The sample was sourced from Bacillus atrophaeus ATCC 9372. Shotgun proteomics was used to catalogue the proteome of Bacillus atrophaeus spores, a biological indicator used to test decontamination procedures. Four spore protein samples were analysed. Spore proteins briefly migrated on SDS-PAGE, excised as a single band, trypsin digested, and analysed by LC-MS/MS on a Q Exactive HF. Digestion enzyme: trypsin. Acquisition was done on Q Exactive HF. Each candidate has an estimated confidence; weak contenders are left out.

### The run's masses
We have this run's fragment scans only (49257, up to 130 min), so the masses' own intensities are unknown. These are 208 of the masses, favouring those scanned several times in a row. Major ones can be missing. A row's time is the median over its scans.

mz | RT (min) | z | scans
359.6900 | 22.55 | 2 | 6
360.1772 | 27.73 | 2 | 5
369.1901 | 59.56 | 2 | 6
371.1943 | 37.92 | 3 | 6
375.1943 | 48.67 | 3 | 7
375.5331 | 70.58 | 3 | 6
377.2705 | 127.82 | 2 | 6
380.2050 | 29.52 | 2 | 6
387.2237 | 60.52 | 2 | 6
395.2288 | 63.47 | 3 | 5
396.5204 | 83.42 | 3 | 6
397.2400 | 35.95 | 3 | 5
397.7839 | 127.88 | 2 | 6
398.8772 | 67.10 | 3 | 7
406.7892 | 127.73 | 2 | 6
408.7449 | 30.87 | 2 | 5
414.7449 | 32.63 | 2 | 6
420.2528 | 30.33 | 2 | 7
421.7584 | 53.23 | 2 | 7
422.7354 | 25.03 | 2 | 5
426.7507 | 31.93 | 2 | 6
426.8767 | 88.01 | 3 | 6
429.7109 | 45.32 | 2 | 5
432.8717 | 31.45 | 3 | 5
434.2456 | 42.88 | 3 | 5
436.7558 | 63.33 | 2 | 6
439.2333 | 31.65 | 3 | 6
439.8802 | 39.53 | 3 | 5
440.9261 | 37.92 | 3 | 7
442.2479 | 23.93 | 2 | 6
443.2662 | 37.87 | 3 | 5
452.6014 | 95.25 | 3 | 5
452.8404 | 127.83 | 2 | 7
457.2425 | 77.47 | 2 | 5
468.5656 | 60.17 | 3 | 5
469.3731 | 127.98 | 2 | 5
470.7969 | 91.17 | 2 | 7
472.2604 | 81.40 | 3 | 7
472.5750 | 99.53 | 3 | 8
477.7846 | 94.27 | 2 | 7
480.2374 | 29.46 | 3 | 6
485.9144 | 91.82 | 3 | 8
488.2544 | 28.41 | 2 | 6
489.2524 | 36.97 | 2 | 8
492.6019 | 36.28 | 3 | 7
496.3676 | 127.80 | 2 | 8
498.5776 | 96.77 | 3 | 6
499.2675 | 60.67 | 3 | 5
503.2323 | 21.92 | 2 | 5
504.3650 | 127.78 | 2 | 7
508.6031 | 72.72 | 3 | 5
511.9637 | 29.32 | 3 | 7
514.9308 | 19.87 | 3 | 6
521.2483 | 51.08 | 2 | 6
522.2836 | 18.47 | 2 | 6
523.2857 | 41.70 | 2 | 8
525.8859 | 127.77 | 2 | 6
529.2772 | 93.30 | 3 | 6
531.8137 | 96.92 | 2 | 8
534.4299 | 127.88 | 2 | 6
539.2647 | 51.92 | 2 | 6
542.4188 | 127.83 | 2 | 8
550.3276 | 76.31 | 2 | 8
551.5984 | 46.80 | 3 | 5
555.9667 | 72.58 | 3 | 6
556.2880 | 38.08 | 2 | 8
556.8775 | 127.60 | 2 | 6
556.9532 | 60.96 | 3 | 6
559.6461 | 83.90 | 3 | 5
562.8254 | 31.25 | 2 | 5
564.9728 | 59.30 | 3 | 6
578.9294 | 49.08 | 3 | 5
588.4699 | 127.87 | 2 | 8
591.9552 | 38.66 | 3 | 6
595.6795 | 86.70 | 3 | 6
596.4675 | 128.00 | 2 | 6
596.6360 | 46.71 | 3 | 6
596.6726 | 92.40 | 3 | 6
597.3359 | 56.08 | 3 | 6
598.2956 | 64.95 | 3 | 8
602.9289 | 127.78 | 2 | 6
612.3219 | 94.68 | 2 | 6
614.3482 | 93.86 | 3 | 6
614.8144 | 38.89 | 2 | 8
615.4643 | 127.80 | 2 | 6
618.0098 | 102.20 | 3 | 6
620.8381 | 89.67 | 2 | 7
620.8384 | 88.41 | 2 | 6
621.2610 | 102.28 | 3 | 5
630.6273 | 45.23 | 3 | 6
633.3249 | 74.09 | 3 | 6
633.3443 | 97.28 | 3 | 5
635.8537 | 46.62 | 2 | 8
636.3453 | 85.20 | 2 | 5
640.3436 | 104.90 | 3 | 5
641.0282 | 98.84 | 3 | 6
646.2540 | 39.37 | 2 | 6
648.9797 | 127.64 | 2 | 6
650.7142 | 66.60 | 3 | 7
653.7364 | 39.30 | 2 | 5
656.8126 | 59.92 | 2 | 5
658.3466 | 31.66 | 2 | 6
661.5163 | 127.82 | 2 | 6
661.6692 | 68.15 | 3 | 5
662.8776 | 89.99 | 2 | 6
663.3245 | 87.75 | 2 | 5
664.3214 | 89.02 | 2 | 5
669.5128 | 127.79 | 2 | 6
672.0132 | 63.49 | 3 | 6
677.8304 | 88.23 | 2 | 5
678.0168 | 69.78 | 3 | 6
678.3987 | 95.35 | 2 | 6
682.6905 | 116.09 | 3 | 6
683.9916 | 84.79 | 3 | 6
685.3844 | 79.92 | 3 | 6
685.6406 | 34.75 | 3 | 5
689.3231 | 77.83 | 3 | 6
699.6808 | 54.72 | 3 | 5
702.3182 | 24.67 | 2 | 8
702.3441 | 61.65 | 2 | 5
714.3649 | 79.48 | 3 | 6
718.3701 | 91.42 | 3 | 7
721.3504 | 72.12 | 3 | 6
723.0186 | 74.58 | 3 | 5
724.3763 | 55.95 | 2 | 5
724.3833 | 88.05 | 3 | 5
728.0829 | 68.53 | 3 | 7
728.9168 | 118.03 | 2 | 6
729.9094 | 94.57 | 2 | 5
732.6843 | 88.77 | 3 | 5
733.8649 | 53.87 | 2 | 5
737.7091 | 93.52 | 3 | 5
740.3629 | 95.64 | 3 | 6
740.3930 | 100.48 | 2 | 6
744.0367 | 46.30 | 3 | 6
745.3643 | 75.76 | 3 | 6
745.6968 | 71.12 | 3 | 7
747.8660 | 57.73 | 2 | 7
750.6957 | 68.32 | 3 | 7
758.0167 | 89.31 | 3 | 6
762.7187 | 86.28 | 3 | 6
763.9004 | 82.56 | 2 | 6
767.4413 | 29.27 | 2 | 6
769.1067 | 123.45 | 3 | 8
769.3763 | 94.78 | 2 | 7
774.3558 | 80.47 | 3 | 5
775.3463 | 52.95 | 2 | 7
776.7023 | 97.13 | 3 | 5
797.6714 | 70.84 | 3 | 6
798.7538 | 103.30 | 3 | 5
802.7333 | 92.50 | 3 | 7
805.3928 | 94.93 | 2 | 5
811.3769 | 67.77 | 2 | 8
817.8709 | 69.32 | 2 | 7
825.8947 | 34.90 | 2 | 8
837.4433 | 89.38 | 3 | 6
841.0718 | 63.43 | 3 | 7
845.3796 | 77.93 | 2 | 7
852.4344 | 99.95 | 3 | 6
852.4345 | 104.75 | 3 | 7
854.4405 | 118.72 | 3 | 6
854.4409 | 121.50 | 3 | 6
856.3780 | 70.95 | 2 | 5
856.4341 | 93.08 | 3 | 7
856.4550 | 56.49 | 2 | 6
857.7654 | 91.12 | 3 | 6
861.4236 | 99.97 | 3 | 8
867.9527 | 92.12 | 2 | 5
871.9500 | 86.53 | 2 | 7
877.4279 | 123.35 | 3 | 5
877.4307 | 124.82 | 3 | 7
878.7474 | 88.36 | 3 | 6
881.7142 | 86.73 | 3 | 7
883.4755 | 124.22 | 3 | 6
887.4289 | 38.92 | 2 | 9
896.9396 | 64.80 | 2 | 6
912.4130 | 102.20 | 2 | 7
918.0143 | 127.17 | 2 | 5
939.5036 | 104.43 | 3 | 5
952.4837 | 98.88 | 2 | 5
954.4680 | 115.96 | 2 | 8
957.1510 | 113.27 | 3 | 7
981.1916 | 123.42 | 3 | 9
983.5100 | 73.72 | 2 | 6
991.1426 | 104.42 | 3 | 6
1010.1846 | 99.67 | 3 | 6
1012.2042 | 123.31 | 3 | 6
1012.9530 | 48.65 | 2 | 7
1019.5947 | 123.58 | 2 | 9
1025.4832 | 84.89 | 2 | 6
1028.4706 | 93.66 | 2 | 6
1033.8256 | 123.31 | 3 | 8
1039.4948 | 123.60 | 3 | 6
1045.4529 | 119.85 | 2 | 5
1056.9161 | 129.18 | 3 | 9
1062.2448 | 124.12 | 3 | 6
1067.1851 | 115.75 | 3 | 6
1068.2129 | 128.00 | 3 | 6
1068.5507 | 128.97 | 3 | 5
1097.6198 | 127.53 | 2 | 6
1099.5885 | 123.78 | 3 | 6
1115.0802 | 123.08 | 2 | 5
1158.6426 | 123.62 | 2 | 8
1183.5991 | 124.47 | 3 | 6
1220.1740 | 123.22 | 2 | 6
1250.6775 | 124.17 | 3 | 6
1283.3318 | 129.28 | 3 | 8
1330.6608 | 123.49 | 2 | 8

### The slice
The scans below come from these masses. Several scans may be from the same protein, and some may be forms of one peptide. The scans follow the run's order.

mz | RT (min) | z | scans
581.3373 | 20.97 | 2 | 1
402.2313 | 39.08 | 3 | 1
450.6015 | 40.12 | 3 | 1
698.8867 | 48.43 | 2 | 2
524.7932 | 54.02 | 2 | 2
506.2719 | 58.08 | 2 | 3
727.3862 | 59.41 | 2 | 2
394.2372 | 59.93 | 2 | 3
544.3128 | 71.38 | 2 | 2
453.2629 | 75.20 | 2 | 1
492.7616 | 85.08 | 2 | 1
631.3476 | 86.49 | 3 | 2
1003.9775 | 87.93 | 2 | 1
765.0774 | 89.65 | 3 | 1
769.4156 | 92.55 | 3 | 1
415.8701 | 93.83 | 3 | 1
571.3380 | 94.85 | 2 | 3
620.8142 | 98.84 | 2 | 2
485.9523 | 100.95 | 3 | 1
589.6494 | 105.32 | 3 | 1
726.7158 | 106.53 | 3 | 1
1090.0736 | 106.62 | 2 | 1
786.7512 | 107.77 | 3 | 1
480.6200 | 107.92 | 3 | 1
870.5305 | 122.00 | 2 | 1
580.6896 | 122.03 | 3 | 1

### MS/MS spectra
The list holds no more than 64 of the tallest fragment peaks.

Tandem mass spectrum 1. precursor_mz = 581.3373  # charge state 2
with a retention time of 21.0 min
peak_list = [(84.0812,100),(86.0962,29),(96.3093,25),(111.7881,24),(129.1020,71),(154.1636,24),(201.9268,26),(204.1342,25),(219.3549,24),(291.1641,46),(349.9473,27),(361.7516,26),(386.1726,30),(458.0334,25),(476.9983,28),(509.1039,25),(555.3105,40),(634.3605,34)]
Top candidate: KGDKVMVISGK, good
Source protein: Large ribosomal subunit protein uL24 (rplX, A0ABM5M3N0)
Fragment annotation: 84.0812 -> immonium K-NH3; 86.0962 -> immonium L/I; 129.1020 -> y1-H2O; 204.1342 -> y2; 291.1641 -> y3; 634.3605 -> y6

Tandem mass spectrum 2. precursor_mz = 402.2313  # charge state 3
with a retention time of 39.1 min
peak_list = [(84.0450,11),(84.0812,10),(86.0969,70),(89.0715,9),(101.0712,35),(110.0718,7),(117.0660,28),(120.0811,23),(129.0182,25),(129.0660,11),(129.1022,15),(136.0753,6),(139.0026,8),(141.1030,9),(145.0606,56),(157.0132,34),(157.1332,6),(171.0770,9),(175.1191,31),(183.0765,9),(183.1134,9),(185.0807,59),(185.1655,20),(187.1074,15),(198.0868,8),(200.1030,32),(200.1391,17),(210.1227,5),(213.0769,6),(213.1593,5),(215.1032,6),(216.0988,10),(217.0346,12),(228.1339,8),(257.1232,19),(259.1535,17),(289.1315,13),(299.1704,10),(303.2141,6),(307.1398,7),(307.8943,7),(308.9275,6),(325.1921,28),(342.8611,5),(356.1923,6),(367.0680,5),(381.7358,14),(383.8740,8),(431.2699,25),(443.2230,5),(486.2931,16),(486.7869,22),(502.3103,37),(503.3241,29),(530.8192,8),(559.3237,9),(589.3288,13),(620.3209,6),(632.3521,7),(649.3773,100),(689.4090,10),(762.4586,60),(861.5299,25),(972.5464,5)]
Top candidate: SGAQVIFAQKR, firm
Source protein: Ribonuclease J (rnj, A0ABN3ZBL5)
Fragment annotation: 84.0450 -> immonium Q-NH3; 84.0812 -> immonium K-NH3; 86.0969 -> immonium L/I; 101.0712 -> immonium Q; 117.0660 -> a2; 120.0811 -> immonium F; 129.0660 -> internal-GA; 145.0606 -> b2; 175.1191 -> y1; 185.1655 -> internal-VI-CO; 198.0868 -> b3-H2O; 200.1030 -> internal-AQ; 200.1391 -> internal-QV-CO; 213.1593 -> internal-VI; 216.0988 -> b3; 228.1339 -> internal-QV; 257.1232 -> internal-GAQ; 299.1704 -> internal-AQV; 303.2141 -> y2; 325.1921 -> y5++; 356.1923 -> internal-GAQV; 381.7358 -> y6++; 431.2699 -> y3; 443.2230 -> b5; 486.7869 -> y8-NH3++; 502.3103 -> y4; 530.8192 -> y9++; 559.3237 -> y10++; 632.3521 -> y5-NH3; 649.3773 -> y5; 762.4586 -> y6; 861.5299 -> y7; 972.5464 -> y8-NH3

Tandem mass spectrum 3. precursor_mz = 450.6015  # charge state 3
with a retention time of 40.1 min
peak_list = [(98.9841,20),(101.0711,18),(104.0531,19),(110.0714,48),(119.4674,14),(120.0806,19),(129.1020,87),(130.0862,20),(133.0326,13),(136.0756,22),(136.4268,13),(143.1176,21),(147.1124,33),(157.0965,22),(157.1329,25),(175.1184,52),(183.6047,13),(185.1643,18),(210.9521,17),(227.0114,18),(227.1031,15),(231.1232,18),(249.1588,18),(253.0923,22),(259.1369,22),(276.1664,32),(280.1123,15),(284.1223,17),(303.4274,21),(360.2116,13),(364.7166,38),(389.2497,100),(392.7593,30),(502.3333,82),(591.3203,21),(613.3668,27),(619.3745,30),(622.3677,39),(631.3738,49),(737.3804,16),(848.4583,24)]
Top candidate: KHLVSGPEIITR, firm
Source protein: Ribonuclease J (rnj, A0ABN3ZBL5)
Fragment annotation: 110.0714 -> immonium H; 175.1184 -> y1; 227.1031 -> internal-PE; 259.1369 -> y2-NH3; 276.1664 -> y2; 284.1223 -> internal-GPE; 360.2116 -> b7++; 364.7166 -> y6++; 389.2497 -> y3; 502.3333 -> y4; 613.3668 -> y5-H2O; 622.3677 -> b6; 631.3738 -> y5; 848.4583 -> b8

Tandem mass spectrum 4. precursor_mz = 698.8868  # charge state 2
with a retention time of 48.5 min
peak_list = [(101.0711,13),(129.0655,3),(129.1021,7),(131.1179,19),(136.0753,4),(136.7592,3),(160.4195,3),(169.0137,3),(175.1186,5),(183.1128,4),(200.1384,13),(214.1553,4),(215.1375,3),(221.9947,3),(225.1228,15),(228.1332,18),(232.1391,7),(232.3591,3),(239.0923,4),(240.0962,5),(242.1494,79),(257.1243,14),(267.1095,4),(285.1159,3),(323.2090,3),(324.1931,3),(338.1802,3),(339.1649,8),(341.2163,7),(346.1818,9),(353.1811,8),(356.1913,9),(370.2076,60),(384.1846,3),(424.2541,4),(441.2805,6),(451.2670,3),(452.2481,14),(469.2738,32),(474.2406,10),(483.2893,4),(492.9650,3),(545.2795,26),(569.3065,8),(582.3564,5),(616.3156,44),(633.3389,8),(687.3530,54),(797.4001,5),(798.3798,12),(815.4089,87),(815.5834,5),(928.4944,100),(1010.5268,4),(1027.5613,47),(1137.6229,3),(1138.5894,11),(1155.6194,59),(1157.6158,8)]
Top candidate: IQQVIQAAAQNGR, firm
Source protein: Ribonuclease J (rnj, A0ABN3ZBL5)
Fragment annotation: 101.0711 -> immonium Q; 175.1186 -> y1; 200.1384 -> internal-QV-CO; 214.1553 -> a2; 225.1228 -> b2-NH3; 228.1332 -> internal-QV; 232.1391 -> y2; 242.1494 -> b2; 257.1243 -> internal-QQ; 341.2163 -> internal-QVI; 346.1818 -> y3; 353.1811 -> b3-NH3; 356.1913 -> internal-QQV; 370.2076 -> b3; 441.2805 -> a4; 451.2670 -> b4-H2O; 452.2481 -> b4-NH3; 469.2738 -> b4; 474.2406 -> y4; 545.2795 -> y5; 582.3564 -> b5; 616.3156 -> y6; 687.3530 -> y7; 798.3798 -> y8-NH3; 815.4089 -> y8; 928.4944 -> y9; 1010.5268 -> y10-NH3; 1027.5613 -> y10; 1138.5894 -> y11-NH3; 1155.6194 -> y11

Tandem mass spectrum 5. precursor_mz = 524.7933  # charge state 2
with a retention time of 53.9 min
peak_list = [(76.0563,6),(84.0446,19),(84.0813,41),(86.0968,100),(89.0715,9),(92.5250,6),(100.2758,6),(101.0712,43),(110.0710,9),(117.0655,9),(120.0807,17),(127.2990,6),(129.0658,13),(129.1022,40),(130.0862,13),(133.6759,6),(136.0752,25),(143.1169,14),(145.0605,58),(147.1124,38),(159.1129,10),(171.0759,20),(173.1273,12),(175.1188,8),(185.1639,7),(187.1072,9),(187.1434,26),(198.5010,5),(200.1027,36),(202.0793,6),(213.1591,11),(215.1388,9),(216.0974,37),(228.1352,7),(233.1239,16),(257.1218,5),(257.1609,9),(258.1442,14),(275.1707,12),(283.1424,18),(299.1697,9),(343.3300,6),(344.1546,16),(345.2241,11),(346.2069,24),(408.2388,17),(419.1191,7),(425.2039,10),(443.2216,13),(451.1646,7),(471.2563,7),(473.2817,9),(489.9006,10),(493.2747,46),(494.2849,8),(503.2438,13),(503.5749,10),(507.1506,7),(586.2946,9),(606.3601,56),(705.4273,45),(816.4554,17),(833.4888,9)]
Relative to scan 2, this peptide measures about 156.10 Da lighter. Shared peaks include scan 2's b2, b3 and b5. Shifted by that mass: that scan's y2 to 147.1124 (y1 here), y3 to 275.1707 (y2 here), y4 to 346.2069 (y3 here), y5 to 493.2747 (y4 here), y6 to 606.3601 (y5 here).
Top candidate: SGAQVIFAQK, firm
Source protein: Ribonuclease J (rnj, A0ABN3ZBL5)
Fragment annotation: 84.0446 -> immonium Q-NH3; 84.0813 -> immonium K-NH3; 86.0968 -> immonium L/I; 101.0712 -> immonium Q; 117.0655 -> a2; 120.0807 -> immonium F; 129.0658 -> internal-GA; 129.1022 -> y1-H2O; 130.0862 -> y1-NH3; 145.0605 -> b2; 147.1124 -> y1; 185.1639 -> internal-VI-CO; 200.1027 -> internal-AQ; 213.1591 -> internal-VI; 216.0974 -> b3; 228.1352 -> internal-QV; 257.1218 -> internal-GAQ; 257.1609 -> y2-H2O; 258.1442 -> y2-NH3; 275.1707 -> y2; 299.1697 -> internal-AQV; 344.1546 -> b4; 346.2069 -> y3; 443.2216 -> b5; 493.2747 -> y4; 606.3601 -> y5; 705.4273 -> y6; 816.4554 -> y7-NH3; 833.4888 -> y7

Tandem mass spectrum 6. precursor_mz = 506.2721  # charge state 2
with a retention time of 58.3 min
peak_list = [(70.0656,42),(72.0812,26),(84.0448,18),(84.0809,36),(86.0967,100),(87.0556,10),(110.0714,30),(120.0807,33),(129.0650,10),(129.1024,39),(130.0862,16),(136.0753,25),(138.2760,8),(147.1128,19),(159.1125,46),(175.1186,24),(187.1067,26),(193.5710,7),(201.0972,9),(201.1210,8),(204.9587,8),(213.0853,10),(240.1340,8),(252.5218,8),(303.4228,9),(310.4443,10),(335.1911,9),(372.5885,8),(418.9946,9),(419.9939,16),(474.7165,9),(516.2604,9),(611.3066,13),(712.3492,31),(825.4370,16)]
Top candidate: SVITFESTK, firm
Source protein: Ribonuclease J (rnj, A0ABN3ZBL5)
Fragment annotation: 72.0812 -> immonium V; 84.0448 -> immonium E-H2O; 84.0809 -> immonium K-NH3; 86.0967 -> immonium L/I; 120.0807 -> immonium F; 129.1024 -> y1-H2O; 130.0862 -> y1-NH3; 147.1128 -> y1; 159.1125 -> a2; 187.1067 -> b2; 335.1911 -> y3; 611.3066 -> y5; 712.3492 -> y6; 825.4370 -> y7

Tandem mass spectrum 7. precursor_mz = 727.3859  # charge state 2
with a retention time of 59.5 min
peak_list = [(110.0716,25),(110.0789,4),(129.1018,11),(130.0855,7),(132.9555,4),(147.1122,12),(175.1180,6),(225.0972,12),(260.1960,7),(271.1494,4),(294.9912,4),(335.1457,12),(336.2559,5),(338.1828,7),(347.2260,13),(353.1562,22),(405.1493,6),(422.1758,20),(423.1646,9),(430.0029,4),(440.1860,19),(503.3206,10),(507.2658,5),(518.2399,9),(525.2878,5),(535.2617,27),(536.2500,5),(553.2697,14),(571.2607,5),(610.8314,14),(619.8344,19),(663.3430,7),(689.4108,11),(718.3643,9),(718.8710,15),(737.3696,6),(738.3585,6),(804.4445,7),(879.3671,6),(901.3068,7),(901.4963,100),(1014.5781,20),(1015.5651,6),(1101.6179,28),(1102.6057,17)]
Top candidate: TNHSIPDSVGVSLK, firm
Source protein: Ribonuclease J (rnj, A0ABN3ZBL5)
Fragment annotation: 110.0716 -> immonium H; 129.1018 -> y1-H2O; 130.0855 -> y1-NH3; 147.1122 -> y1; 225.0972 -> internal-HS; 260.1960 -> y2; 335.1457 -> b3-H2O; 338.1828 -> internal-HSI; 347.2260 -> y3; 353.1562 -> b3; 422.1758 -> b4-H2O; 423.1646 -> b4-NH3; 440.1860 -> b4; 503.3206 -> y5; 535.2617 -> b5-H2O; 536.2500 -> b5-NH3; 553.2697 -> b5; 610.8314 -> y12-H2O++; 619.8344 -> y12++; 689.4108 -> y7; 718.8710 -> prec-NH3++; 804.4445 -> y8; 901.4963 -> y9; 1014.5781 -> y10; 1101.6179 -> y11

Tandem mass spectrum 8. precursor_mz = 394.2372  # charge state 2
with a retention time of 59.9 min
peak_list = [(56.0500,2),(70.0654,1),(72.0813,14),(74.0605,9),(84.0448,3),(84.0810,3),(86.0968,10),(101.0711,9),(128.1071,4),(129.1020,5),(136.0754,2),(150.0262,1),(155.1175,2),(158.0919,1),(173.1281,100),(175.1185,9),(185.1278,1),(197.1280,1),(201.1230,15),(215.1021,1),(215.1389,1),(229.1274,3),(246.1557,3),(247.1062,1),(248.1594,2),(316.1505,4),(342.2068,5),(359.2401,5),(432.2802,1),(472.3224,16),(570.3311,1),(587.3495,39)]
Top candidate: TVDLLAR, firm
Source protein: Ribonuclease J (rnj, A0ABN3ZBL5)
Fragment annotation: 72.0813 -> immonium V; 74.0605 -> a1; 86.0968 -> immonium L/I; 158.0919 -> y1-NH3; 173.1281 -> a2; 175.1185 -> y1; 185.1278 -> internal-LA; 201.1230 -> b2; 215.1021 -> internal-VD; 229.1274 -> y2-NH3; 246.1557 -> y2; 316.1505 -> b3; 359.2401 -> y3; 472.3224 -> y4; 587.3495 -> y5

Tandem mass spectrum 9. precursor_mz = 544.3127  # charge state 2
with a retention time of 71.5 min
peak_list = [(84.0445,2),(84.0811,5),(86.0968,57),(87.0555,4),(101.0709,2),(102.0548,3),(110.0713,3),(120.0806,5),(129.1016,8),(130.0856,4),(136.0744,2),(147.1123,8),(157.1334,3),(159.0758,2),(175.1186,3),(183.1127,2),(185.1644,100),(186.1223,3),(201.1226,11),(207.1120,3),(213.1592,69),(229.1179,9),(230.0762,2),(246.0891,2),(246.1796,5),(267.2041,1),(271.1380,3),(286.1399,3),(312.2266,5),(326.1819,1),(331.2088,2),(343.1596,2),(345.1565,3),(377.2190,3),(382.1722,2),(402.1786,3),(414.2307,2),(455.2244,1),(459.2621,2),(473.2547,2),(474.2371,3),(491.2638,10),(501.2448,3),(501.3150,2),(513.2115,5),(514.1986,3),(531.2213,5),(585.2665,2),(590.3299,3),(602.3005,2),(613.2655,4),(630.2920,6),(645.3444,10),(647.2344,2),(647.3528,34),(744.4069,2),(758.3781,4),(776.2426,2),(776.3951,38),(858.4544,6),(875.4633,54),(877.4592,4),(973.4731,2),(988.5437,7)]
Top candidate: VLVEGVNMVK, firm
Source protein: Large ribosomal subunit protein uL24 (rplX, A0ABM5M3N0)
Fragment annotation: 84.0445 -> immonium E-H2O; 84.0811 -> immonium K-NH3; 86.0968 -> immonium L/I; 87.0555 -> immonium N; 102.0548 -> immonium E; 129.1016 -> y1-H2O; 130.0856 -> y1-NH3; 147.1123 -> y1; 185.1644 -> a2; 201.1226 -> internal-VE-CO; 213.1592 -> b2; 229.1179 -> internal-VE; 246.0891 -> internal-NM; 246.1796 -> y2; 271.1380 -> internal-GVN; 286.1399 -> internal-VEG; 312.2266 -> b3; 345.1565 -> internal-VNM; 377.2190 -> y3; 402.1786 -> internal-GVNM; 473.2547 -> y4-H2O; 474.2371 -> y4-NH3; 491.2638 -> y4; 590.3299 -> y5; 647.3528 -> y6; 758.3781 -> y7-H2O; 776.3951 -> y7; 875.4633 -> y8; 988.5437 -> y9

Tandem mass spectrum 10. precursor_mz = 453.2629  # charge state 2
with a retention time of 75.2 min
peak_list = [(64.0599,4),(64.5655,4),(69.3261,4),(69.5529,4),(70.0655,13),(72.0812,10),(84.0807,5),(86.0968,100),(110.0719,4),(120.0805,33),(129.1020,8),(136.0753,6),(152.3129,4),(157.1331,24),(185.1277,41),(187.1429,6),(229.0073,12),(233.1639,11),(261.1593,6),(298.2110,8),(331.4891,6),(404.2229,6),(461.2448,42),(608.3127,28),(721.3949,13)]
Top candidate: IALFGATGR, firm
Source protein: NADH-flavin oxidoreductase (BATR1942_02485, A0ABN3Z695)
Fragment annotation: 86.0968 -> immonium L/I; 120.0805 -> immonium F; 157.1331 -> a2; 185.1277 -> b2; 233.1639 -> internal-LF-CO; 261.1593 -> internal-LF; 298.2110 -> b3; 404.2229 -> y4; 461.2448 -> y5; 608.3127 -> y6; 721.3949 -> y7

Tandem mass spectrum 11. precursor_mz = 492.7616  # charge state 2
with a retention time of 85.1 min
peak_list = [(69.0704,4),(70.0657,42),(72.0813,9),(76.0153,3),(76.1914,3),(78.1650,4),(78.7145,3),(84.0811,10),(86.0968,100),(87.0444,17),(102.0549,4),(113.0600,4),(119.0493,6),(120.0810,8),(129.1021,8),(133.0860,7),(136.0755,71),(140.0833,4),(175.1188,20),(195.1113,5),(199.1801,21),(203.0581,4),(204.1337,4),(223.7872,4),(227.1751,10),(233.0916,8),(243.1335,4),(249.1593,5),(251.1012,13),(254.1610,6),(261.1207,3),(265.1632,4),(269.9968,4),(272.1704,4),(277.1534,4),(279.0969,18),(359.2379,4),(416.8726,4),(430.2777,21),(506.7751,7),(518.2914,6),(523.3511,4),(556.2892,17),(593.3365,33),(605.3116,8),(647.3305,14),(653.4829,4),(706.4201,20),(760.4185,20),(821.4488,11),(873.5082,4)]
Top candidate: YDIYALAR, firm
Source protein: NADH-flavin oxidoreductase (BATR1942_02485, A0ABN3Z695)
Fragment annotation: 86.0968 -> immonium L/I; 136.0755 -> immonium Y; 175.1188 -> y1; 249.1593 -> internal-IY-CO; 251.1012 -> a2; 277.1534 -> internal-IY; 279.0969 -> b2; 359.2379 -> y3; 430.2777 -> y4; 593.3365 -> y5; 706.4201 -> y6; 821.4488 -> y7

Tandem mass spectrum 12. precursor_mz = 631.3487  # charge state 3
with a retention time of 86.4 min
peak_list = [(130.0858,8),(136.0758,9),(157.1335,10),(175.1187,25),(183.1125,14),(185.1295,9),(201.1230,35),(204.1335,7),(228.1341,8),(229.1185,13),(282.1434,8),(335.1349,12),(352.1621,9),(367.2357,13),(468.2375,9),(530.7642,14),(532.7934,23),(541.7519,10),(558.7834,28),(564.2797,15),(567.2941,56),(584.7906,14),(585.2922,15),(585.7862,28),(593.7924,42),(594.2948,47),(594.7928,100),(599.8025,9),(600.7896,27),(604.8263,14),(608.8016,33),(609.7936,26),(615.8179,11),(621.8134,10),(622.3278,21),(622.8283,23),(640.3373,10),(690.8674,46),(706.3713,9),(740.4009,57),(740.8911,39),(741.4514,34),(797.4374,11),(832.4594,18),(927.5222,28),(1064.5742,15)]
Top candidate: EVAIVTAGSHGEPLAALTR, firm
Source protein: Ribonuclease J (rnj, A0ABN3ZBL5)
Fragment annotation: 175.1187 -> y1; 201.1230 -> a2; 229.1185 -> b2; 282.1434 -> b3-H2O; 532.7934 -> y10++; 567.2941 -> b12-H2O++; 604.8263 -> y12++; 615.8179 -> b13-H2O++; 640.3373 -> y13++; 690.8674 -> y14++; 740.4009 -> y15++; 741.4514 -> y7; 832.4594 -> y17++; 927.5222 -> y9; 1064.5742 -> y10

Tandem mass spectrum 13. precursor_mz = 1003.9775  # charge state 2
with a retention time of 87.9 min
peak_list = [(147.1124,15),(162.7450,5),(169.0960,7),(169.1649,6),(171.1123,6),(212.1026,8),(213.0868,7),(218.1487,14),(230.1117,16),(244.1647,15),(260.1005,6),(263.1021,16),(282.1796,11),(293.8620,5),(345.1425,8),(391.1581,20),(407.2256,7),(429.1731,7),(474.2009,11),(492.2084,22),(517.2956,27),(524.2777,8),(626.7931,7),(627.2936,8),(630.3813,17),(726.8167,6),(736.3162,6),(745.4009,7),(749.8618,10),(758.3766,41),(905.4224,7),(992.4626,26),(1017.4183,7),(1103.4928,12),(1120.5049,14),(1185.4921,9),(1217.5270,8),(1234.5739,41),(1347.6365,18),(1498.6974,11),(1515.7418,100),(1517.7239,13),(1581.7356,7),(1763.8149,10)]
Top candidate: FDQTPALNQSC(cam)DIGEIAK, firm
Source protein: Ribonuclease J (rnj, A0ABN3ZBL5)
Fragment annotation: 147.1124 -> y1; 169.0960 -> internal-PA; 171.1123 -> internal-IG; 212.1026 -> internal-QT-H2O; 218.1487 -> y2; 230.1117 -> internal-QT; 263.1021 -> b2; 282.1796 -> internal-PAL; 391.1581 -> b3; 474.2009 -> b4-H2O; 492.2084 -> b4; 517.2956 -> y5; 524.2777 -> internal-PALNQ; 630.3813 -> y6; 745.4009 -> y7; 749.8618 -> y14-NH3++; 758.3766 -> y14++; 905.4224 -> y8; 992.4626 -> y9; 1103.4928 -> y10-NH3; 1217.5270 -> y11-NH3; 1234.5739 -> y11; 1347.6365 -> y12; 1498.6974 -> y14-NH3; 1515.7418 -> y14

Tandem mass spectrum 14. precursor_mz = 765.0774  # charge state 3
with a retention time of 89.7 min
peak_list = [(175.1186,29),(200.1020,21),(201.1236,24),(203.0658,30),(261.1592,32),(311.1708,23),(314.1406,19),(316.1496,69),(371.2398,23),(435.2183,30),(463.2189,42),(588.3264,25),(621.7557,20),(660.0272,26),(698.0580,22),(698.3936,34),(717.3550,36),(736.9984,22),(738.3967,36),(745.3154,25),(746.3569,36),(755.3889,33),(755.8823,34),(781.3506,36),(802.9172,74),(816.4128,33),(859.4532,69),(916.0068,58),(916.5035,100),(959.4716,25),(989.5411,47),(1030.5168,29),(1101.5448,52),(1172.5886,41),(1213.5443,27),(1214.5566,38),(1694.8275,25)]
Top candidate: SDIFLIEKGDVVEFRGQNVK, good
Source protein: Ribonuclease J (rnj, A0ABN3ZBL5)
Fragment annotation: 203.0658 -> b2; 316.1496 -> b3; 463.2189 -> b4; 588.3264 -> y10++; 660.0272 -> y17+++; 738.3967 -> y13++; 802.9172 -> y14++; 859.4532 -> y15++; 916.0068 -> y16++; 916.5035 -> y16++ M+1; 989.5411 -> y17++; 1101.5448 -> b10-NH3

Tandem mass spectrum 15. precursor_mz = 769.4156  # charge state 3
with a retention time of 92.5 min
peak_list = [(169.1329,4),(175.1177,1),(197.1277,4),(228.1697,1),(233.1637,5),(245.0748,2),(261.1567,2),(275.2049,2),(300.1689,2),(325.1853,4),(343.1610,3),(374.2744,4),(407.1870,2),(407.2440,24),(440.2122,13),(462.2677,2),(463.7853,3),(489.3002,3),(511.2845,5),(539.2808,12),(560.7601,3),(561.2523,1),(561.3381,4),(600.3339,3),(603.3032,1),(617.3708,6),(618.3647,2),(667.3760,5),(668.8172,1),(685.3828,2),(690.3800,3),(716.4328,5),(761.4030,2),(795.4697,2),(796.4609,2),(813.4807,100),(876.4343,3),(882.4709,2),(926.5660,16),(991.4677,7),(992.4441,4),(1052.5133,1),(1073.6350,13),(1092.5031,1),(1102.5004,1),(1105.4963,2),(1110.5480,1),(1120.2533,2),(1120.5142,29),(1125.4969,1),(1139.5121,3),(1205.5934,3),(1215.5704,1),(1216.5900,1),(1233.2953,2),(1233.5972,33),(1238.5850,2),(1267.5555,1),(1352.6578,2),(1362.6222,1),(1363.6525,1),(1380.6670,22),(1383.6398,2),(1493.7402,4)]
Top candidate: KLGYVEADDELFIPVQDVKK, firm
Source protein: Ribonuclease J (rnj, A0ABN3ZBL5)
Fragment annotation: 169.1329 -> internal-PV-CO; 197.1277 -> internal-PV; 228.1697 -> internal-VK; 233.1637 -> internal-LF-CO; 245.0748 -> internal-DE; 261.1567 -> internal-LF; 275.2049 -> y2; 325.1853 -> internal-PVQ; 343.1610 -> internal-VQD; 374.2744 -> y3; 407.2440 -> y7++; 440.2122 -> internal-PVQD; 462.2677 -> b4; 463.7853 -> y8++; 489.3002 -> y4; 539.2808 -> internal-PVQDV; 560.7601 -> b10++; 561.3381 -> b5; 600.3339 -> y5-NH3; 667.3760 -> internal-PVQDVK; 690.3800 -> b6; 716.4328 -> y6; 795.4697 -> y7-H2O; 796.4609 -> y7-NH3; 813.4807 -> y7; 876.4343 -> b8; 926.5660 -> y8; 991.4677 -> b9; 1073.6350 -> y9; 1102.5004 -> b10-H2O; 1120.5142 -> b10; 1205.5934 -> a11; 1215.5704 -> b11-H2O; 1233.5972 -> b11; 1363.6525 -> b12-NH3; 1380.6670 -> b12; 1493.7402 -> b13

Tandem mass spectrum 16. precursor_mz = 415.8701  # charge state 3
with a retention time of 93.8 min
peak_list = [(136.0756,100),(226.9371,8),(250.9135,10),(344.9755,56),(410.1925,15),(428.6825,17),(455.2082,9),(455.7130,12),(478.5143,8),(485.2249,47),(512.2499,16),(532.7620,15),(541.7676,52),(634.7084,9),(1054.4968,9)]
Top candidate: YLIPVNGEFR plus a calcium ion in place of two protons (+37.947 Da), site not determined, tentative
Source protein: Ribonuclease J (rnj, A0ABN3ZBL5), if the peptide is right
Fragment annotation: 136.0756 -> immonium Y; 410.1925 -> prec-NH3+++; 428.6825 -> y7++; 485.2249 -> y8++; 532.7620 -> y9-H2O++; 541.7676 -> y9++

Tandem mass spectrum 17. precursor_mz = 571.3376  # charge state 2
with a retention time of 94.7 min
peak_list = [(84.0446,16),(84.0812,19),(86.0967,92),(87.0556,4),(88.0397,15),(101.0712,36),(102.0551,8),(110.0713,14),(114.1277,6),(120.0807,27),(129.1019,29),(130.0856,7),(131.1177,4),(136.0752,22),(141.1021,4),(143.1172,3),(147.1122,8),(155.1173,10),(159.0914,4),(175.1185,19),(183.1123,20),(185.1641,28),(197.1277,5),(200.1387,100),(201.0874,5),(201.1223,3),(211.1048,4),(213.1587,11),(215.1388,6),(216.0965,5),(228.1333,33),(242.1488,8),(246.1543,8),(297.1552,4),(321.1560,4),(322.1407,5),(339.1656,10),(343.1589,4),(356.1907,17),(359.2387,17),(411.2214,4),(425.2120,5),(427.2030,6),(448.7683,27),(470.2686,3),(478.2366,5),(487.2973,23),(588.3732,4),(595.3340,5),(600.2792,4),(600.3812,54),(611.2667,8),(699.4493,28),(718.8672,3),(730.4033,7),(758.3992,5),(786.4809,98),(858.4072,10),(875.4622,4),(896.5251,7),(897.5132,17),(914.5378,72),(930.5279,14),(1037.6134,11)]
Top candidate: NLQSVLQLAR, firm
Source protein: Ribonuclease J (rnj, A0ABN3ZBL5)
Fragment annotation: 84.0446 -> immonium Q-NH3; 86.0967 -> immonium L/I; 87.0556 -> a1; 101.0712 -> immonium Q; 175.1185 -> y1; 185.1641 -> internal-VL-CO; 200.1387 -> a2; 211.1048 -> b2-NH3; 213.1587 -> internal-VL; 216.0965 -> internal-QS; 228.1333 -> b2; 242.1488 -> internal-LQ; 246.1543 -> y2; 339.1656 -> b3-NH3; 356.1907 -> b3; 359.2387 -> y3; 425.2120 -> b4-H2O; 448.7683 -> y8-H2O++; 470.2686 -> y4-NH3; 487.2973 -> y4; 600.3812 -> y5; 699.4493 -> y6; 786.4809 -> y7; 896.5251 -> b8; 897.5132 -> y8-NH3; 914.5378 -> y8

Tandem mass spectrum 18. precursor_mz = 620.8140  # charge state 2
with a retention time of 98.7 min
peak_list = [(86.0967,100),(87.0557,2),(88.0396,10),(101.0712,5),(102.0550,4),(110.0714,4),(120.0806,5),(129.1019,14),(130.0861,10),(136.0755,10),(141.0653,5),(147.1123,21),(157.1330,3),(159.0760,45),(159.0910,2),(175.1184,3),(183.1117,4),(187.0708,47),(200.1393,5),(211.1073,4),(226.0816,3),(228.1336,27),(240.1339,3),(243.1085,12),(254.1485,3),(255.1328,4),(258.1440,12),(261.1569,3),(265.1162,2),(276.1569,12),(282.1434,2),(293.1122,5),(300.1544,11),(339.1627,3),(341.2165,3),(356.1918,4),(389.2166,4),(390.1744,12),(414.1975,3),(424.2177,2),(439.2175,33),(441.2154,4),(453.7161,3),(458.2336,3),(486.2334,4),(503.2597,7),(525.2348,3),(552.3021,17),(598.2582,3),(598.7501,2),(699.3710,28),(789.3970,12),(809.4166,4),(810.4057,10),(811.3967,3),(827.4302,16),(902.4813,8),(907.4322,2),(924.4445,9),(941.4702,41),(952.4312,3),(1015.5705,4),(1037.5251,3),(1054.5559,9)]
Top candidate: DALNQFLYEK, firm
Source protein: Ribonuclease J (rnj, A0ABN3ZBL5)
Fragment annotation: 86.0967 -> immonium L/I; 87.0557 -> immonium N; 88.0396 -> a1; 101.0712 -> immonium Q; 102.0550 -> immonium E; 120.0806 -> immonium F; 129.1019 -> y1-H2O; 130.0861 -> y1-NH3; 136.0755 -> immonium Y; 147.1123 -> y1; 159.0760 -> a2; 187.0708 -> b2; 200.1393 -> internal-LN-CO; 228.1336 -> internal-LN; 243.1085 -> internal-NQ; 258.1440 -> y2-H2O; 261.1569 -> internal-FL; 265.1162 -> internal-YE-CO; 276.1569 -> y2; 282.1434 -> b3-H2O; 293.1122 -> internal-YE; 300.1544 -> b3; 356.1918 -> internal-LNQ; 389.2166 -> internal-QFL; 390.1744 -> internal-NQF; 414.1975 -> b4; 439.2175 -> y3; 503.2597 -> internal-LNQF; 525.2348 -> b5-NH3; 552.3021 -> y4; 699.3710 -> y5; 809.4166 -> y6-H2O; 810.4057 -> y6-NH3; 827.4302 -> y6; 924.4445 -> y7-NH3; 941.4702 -> y7; 1037.5251 -> y8-NH3; 1054.5559 -> y8

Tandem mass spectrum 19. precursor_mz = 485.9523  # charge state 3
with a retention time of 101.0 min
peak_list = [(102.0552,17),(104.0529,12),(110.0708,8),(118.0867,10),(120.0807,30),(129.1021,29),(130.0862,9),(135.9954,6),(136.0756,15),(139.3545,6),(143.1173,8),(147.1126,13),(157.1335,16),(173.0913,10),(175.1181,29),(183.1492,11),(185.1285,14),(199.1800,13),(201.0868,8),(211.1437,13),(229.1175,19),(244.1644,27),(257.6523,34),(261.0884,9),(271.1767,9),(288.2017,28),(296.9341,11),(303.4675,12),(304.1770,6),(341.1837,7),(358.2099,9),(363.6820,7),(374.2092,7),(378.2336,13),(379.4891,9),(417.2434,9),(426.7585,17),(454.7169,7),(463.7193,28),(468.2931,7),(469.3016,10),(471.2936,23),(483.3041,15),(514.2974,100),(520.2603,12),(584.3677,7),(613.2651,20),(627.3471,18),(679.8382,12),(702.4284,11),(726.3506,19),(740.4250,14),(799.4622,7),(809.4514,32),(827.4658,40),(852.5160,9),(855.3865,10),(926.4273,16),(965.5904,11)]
Top candidate: ILM(ox)LAAQNILNPK with an M+1 precursor, good
Source protein: DNA-directed RNA polymerase subunit beta' (rpoC, A0ABM5M3F4)
Fragment annotation: 104.0529 -> immonium M; 129.1021 -> y1-H2O; 130.0862 -> y1-NH3; 147.1126 -> y1; 199.1800 -> a2; 244.1644 -> y2; 341.1837 -> y3-NH3; 358.2099 -> y3; 374.2092 -> b3; 471.2936 -> y4; 584.3677 -> y5; 809.4514 -> y7-NH3

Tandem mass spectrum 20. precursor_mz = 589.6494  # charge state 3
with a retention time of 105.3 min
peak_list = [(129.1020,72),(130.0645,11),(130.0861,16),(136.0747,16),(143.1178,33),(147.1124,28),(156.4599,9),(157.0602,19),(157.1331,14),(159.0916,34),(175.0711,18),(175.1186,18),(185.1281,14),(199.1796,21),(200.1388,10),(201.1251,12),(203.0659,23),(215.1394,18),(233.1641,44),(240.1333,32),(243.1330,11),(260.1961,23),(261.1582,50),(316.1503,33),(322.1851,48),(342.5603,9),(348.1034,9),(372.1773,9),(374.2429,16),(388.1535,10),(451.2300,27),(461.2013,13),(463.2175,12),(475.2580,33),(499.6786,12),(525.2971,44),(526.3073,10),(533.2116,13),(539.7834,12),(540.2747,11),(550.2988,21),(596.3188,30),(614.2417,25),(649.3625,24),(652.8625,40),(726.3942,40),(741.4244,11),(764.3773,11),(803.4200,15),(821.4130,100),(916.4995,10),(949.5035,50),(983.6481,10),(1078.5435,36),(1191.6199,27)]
Compared with scan 14, the neutral mass is about 526.28 Da lighter. The peaks in common include scan 14's b2, b3 and b4. Moved by the same mass, divided by the ion's charge: scan 14's y13++ to 475.2580 (y8++ here), y14++ to 539.7834 (y9++ here), y15++ to 596.3188 (y10++ here), y16++ to 652.8625 (y11++ here), y17++ to 726.3942 (y12++ here).
Top candidate: SDIFLIEKGDVVEFR, firm
Source protein: Ribonuclease J (rnj, A0ABN3ZBL5)
Fragment annotation: 175.0711 -> a2; 175.1186 -> y1; 203.0659 -> b2; 215.1394 -> internal-IE-CO; 233.1641 -> internal-IF-CO; 243.1330 -> internal-IE; 261.1582 -> internal-IF; 316.1503 -> b3; 322.1851 -> y2; 374.2429 -> internal-IFL; 451.2300 -> y3; 463.2175 -> b4; 475.2580 -> y8++; 539.7834 -> y9++; 550.2988 -> y4; 596.3188 -> y10++; 649.3625 -> y5; 652.8625 -> y11++; 726.3942 -> y12++; 821.4130 -> y7; 949.5035 -> y8; 1078.5435 -> y9; 1191.6199 -> y10

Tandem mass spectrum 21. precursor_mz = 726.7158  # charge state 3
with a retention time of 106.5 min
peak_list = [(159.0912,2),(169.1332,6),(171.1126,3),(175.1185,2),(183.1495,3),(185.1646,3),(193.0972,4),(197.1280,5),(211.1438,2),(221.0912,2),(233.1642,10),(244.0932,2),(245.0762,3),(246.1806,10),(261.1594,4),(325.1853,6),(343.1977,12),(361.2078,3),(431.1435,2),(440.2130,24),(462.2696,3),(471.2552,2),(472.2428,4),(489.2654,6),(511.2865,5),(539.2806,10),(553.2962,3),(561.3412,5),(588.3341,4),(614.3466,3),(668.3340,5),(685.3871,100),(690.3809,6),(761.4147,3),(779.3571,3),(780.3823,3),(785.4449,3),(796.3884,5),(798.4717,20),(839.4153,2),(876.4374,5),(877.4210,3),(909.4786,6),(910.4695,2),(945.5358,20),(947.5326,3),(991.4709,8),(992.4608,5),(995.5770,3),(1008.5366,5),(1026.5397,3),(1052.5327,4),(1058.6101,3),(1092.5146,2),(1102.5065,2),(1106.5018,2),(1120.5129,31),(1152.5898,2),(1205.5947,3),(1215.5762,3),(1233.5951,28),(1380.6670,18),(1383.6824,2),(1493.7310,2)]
Relative to scan 15, the neutral mass is about 128.10 Da lighter. The peaks in common include that scan's b4, b5, b6, b8, b9, b10, b11 and b12. Shifted by that mass, divided by the ion's charge: scan 15's y3 to 246.1806 (y2 here), y4 to 361.2078 (y3 here), y6 to 588.3341 (y5 here), y7 to 685.3871 (y6 here), y7++ to 343.1977 (y6++ here).
Top candidate: KLGYVEADDELFIPVQDVK, firm
Source protein: Ribonuclease J (rnj, A0ABN3ZBL5)
Fragment annotation: 169.1332 -> internal-PV-CO; 171.1126 -> internal-LG; 183.1495 -> internal-IP-CO; 193.0972 -> internal-GY-CO; 197.1280 -> internal-PV; 211.1438 -> internal-IP; 221.0912 -> internal-GY; 233.1642 -> internal-LF-CO; 244.0932 -> internal-QD; 245.0762 -> internal-DE; 246.1806 -> y2; 261.1594 -> internal-LF; 325.1853 -> internal-PVQ; 343.1977 -> y6++; 361.2078 -> y3; 440.2130 -> internal-PVQD; 462.2696 -> b4; 471.2552 -> y4-H2O; 472.2428 -> y4-NH3; 489.2654 -> y4; 539.2806 -> internal-PVQDV; 561.3412 -> b5; 588.3341 -> y5; 685.3871 -> y6; 690.3809 -> b6; 761.4147 -> b7; 798.4717 -> y7; 876.4374 -> b8; 945.5358 -> y8; 991.4709 -> b9; 1092.5146 -> a10; 1102.5065 -> b10-H2O; 1120.5129 -> b10; 1205.5947 -> a11; 1215.5762 -> b11-H2O; 1233.5951 -> b11; 1380.6670 -> b12

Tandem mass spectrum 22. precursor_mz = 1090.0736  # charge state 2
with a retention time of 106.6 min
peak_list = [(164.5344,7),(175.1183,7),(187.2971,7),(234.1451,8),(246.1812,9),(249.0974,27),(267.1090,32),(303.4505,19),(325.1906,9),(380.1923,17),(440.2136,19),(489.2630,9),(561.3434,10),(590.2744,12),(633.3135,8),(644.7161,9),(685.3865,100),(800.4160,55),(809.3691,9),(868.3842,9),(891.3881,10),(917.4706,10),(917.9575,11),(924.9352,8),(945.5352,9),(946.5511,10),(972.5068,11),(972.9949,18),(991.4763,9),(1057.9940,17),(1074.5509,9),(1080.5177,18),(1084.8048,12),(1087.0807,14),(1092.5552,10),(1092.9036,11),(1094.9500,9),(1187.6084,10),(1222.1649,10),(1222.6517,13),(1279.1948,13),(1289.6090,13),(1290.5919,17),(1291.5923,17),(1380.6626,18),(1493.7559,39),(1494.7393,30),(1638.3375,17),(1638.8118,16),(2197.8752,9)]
Top candidate: KLGYVEADDELFIPVQDVK with an M+1 precursor, good
Source protein: Ribonuclease J (rnj, A0ABN3ZBL5)
Fragment annotation: 246.1812 -> y2; 440.2136 -> internal-PVQD; 489.2630 -> y4; 561.3434 -> b5; 685.3865 -> y6; 945.5352 -> y8; 991.4763 -> b9; 1380.6626 -> b12; 1493.7559 -> b13

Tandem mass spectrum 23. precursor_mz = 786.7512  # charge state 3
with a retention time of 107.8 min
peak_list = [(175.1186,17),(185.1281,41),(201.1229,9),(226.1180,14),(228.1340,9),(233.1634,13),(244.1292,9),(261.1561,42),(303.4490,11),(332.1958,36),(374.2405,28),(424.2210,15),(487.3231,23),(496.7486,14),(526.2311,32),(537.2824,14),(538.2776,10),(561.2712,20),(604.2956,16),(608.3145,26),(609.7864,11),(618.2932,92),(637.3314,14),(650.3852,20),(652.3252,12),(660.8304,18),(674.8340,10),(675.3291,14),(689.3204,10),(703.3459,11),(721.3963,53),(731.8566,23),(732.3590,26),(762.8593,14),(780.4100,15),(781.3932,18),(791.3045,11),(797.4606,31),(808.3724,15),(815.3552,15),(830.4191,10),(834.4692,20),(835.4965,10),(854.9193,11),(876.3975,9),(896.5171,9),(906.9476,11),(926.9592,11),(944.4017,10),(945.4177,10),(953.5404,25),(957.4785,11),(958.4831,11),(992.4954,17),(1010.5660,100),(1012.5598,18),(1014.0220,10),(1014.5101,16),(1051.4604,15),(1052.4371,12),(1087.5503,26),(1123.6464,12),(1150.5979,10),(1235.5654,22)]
Top candidate: AIFLTHGHDENIGGVFYLLNK, good
Source protein: Ribonuclease J (rnj, A0ABN3ZBL5)
Fragment annotation: 185.1281 -> b2; 228.1340 -> internal-NI; 244.1292 -> y2-NH3; 261.1561 -> y2; 332.1958 -> b3; 374.2405 -> y3; 424.2210 -> internal-FYL; 487.3231 -> y4; 496.7486 -> b9++; 561.2712 -> b10++; 609.7864 -> b11-NH3++; 618.2932 -> b11++; 650.3852 -> y5; 674.8340 -> b12++; 703.3459 -> b13++; 731.8566 -> b14++; 732.3590 -> b14++ M+1; 781.3932 -> b15++; 797.4606 -> y6; 854.9193 -> b16++; 896.5171 -> y7; 906.9476 -> y16++; 953.5404 -> y8; 957.4785 -> y17++; 992.4954 -> b9; 1010.5660 -> y9; 1014.0220 -> y18++; 1087.5503 -> y19++; 1123.6464 -> y10; 1235.5654 -> b11

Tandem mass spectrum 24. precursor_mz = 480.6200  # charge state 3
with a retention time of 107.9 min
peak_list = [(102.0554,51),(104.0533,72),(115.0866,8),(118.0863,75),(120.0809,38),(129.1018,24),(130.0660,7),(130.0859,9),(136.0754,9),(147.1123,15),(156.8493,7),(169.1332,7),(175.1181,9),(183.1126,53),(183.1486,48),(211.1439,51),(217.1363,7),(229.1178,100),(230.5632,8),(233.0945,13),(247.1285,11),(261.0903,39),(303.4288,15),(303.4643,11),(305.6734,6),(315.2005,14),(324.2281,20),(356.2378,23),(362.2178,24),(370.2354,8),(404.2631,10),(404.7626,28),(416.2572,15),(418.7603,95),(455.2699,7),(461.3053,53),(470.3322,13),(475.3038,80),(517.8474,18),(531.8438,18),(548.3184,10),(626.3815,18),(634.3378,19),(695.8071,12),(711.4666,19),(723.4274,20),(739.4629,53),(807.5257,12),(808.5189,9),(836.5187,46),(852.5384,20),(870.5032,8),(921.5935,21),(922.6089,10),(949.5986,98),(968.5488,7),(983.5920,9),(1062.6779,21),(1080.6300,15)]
Top candidate: RKPMIIPIIMEV, firm
Source protein: Ribonuclease J (rnj, A0ABN3ZBL5)
Fragment annotation: 102.0554 -> immonium E; 104.0533 -> immonium M; 118.0863 -> y1; 183.1486 -> internal-IP-CO; 211.1439 -> internal-IP; 229.1178 -> y2-H2O; 233.0945 -> internal-ME-CO; 247.1285 -> y2; 261.0903 -> internal-ME; 324.2281 -> internal-IIP; 370.2354 -> b6++; 418.7603 -> b7++; 455.2699 -> internal-PMII; 475.3038 -> b8++; 531.8438 -> b9++; 626.3815 -> b5; 711.4666 -> a6; 739.4629 -> b6; 808.5189 -> a7; 836.5187 -> b7; 949.5986 -> b8; 1062.6779 -> b9

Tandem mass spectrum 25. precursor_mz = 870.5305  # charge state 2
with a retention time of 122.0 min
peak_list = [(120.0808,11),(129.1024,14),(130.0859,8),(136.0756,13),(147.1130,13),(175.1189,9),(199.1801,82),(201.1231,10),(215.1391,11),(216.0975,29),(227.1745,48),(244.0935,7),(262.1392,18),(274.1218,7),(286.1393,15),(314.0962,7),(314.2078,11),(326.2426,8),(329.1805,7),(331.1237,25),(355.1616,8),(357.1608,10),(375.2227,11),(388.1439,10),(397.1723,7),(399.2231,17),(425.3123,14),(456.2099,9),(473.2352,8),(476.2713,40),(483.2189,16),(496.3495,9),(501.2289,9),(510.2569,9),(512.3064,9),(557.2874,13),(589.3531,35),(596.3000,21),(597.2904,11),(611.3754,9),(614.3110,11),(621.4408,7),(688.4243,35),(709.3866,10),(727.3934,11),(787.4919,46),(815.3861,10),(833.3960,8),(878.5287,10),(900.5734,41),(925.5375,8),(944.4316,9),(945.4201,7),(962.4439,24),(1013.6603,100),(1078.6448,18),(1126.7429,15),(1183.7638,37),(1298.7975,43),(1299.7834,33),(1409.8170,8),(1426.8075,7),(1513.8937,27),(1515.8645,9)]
Top candidate: LLSQDGILIVVITLDK, firm
Source protein: Ribonuclease J (rnj, A0ABN3ZBL5)
Fragment annotation: 129.1024 -> y1-H2O; 130.0859 -> y1-NH3; 147.1130 -> y1; 199.1801 -> a2; 201.1231 -> internal-LS; 215.1391 -> internal-IT; 216.0975 -> internal-SQ; 227.1745 -> b2; 244.0935 -> internal-QD; 262.1392 -> y2; 286.1393 -> internal-DGI; 314.2078 -> b3; 326.2426 -> internal-LIV; 329.1805 -> internal-LSQ; 331.1237 -> internal-SQD; 375.2227 -> y3; 388.1439 -> internal-SQDG; 399.2231 -> internal-DGIL; 425.3123 -> internal-LIVV; 476.2713 -> y4; 557.2874 -> b5; 589.3531 -> y5; 596.3000 -> b6-H2O; 597.2904 -> b6-NH3; 614.3110 -> b6; 688.4243 -> y6; 709.3866 -> b7-H2O; 727.3934 -> b7; 787.4919 -> y7; 900.5734 -> y8; 1013.6603 -> y9; 1126.7429 -> y10; 1183.7638 -> y11; 1298.7975 -> y12; 1409.8170 -> y13-NH3; 1513.8937 -> y14

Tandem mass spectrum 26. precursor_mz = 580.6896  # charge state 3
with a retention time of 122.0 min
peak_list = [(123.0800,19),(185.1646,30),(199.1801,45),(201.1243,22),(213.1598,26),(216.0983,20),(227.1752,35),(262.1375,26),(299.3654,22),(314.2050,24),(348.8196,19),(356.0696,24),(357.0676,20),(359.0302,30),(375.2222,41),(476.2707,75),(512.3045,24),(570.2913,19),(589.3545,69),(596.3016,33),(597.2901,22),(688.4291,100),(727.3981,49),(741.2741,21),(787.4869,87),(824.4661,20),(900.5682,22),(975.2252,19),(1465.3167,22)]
The same neutral mass as scan 25, at another charge and at about the same time. The peaks in common include scan 25's b7, y2, y3, y4, y5, y6, y7 and y8.
Top candidate: LLSQDGILIVVITLDK, firm
Source protein: Ribonuclease J (rnj, A0ABN3ZBL5)
Fragment annotation: 185.1646 -> internal-IV-CO; 199.1801 -> a2; 201.1243 -> internal-LS; 213.1598 -> internal-IV; 216.0983 -> internal-SQ; 227.1752 -> b2; 262.1375 -> y2; 314.2050 -> b3; 375.2222 -> y3; 476.2707 -> y4; 589.3545 -> y5; 596.3016 -> b6-H2O; 597.2901 -> b6-NH3; 688.4291 -> y6; 727.3981 -> b7; 787.4869 -> y7; 900.5682 -> y8

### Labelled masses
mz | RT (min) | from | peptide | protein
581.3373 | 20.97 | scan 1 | KGDKVMVISGK | rplX
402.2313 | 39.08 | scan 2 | SGAQVIFAQKR | rnj
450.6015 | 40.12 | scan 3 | KHLVSGPEIITR | rnj
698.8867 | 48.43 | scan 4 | IQQVIQAAAQNGR | rnj
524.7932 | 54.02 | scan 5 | SGAQVIFAQK | rnj
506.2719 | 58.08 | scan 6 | SVITFESTK | rnj
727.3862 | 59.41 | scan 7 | TNHSIPDSVGVSLK | rnj
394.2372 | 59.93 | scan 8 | TVDLLAR | rnj
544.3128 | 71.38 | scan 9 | VLVEGVNMVK | rplX
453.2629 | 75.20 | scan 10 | IALFGATGR | NADH-flavin oxidoreductase (A0ABN3Z695)
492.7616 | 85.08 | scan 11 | YDIYALAR | NADH-flavin oxidoreductase (A0ABN3Z695)
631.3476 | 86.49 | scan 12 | EVAIVTAGSHGEPLAALTR | rnj
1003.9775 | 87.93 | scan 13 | FDQTPALNQSC(cam)DIGEIAK | rnj
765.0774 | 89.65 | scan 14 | SDIFLIEKGDVVEFRGQNVK | rnj
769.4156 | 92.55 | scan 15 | KLGYVEADDELFIPVQDVKK | rnj
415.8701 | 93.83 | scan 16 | YLIPVNGEFR and a calcium ion in place of two protons (+37.947 Da), position not fixed by the fragments (only a guess) | rnj, if the peptide is right
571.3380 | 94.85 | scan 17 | NLQSVLQLAR | rnj
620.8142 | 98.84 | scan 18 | DALNQFLYEK | rnj
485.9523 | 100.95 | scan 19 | ILM(ox)LAAQNILNPK with an M+1 precursor | rpoC
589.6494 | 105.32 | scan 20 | SDIFLIEKGDVVEFR | rnj
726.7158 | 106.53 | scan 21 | KLGYVEADDELFIPVQDVK | rnj
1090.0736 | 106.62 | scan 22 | KLGYVEADDELFIPVQDVK with an M+1 precursor | rnj
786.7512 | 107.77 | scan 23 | AIFLTHGHDENIGGVFYLLNK | rnj
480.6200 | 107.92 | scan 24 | RKPMIIPIIMEV | rnj
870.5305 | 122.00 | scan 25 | LLSQDGILIVVITLDK | rnj
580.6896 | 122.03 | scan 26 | LLSQDGILIVVITLDK | rnj

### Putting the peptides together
- Scans 1 and 9: 2 peptides of Large ribosomal subunit protein uL24 (rplX, A0ABM5M3N0). These scans cover residues 5-15 and 33-42 of its 103 residues.
- Scans 2, 3, 4, 5, 6, 7, 8, 12, 13, 14, 15, 17, 18, 20, 21, 22, 23, 24, 25 and 26: 18 peptides of Ribonuclease J (rnj, A0ABN3ZBL5). These scans cover residues 69-89, 126-134, 140-153, 167-184, 239-251, 259-288, 293-311, 345-362, 411-430, 460-475, 478-489, 532-541 and 544-555 of its 555 residues. Scan 16 may belong here too.
- Scans 10 and 11: 2 peptides of NADH-flavin oxidoreductase (BATR1942_02485, A0ABN3Z695). These scans cover residues 3-11 and 26-33 of its 206 residues.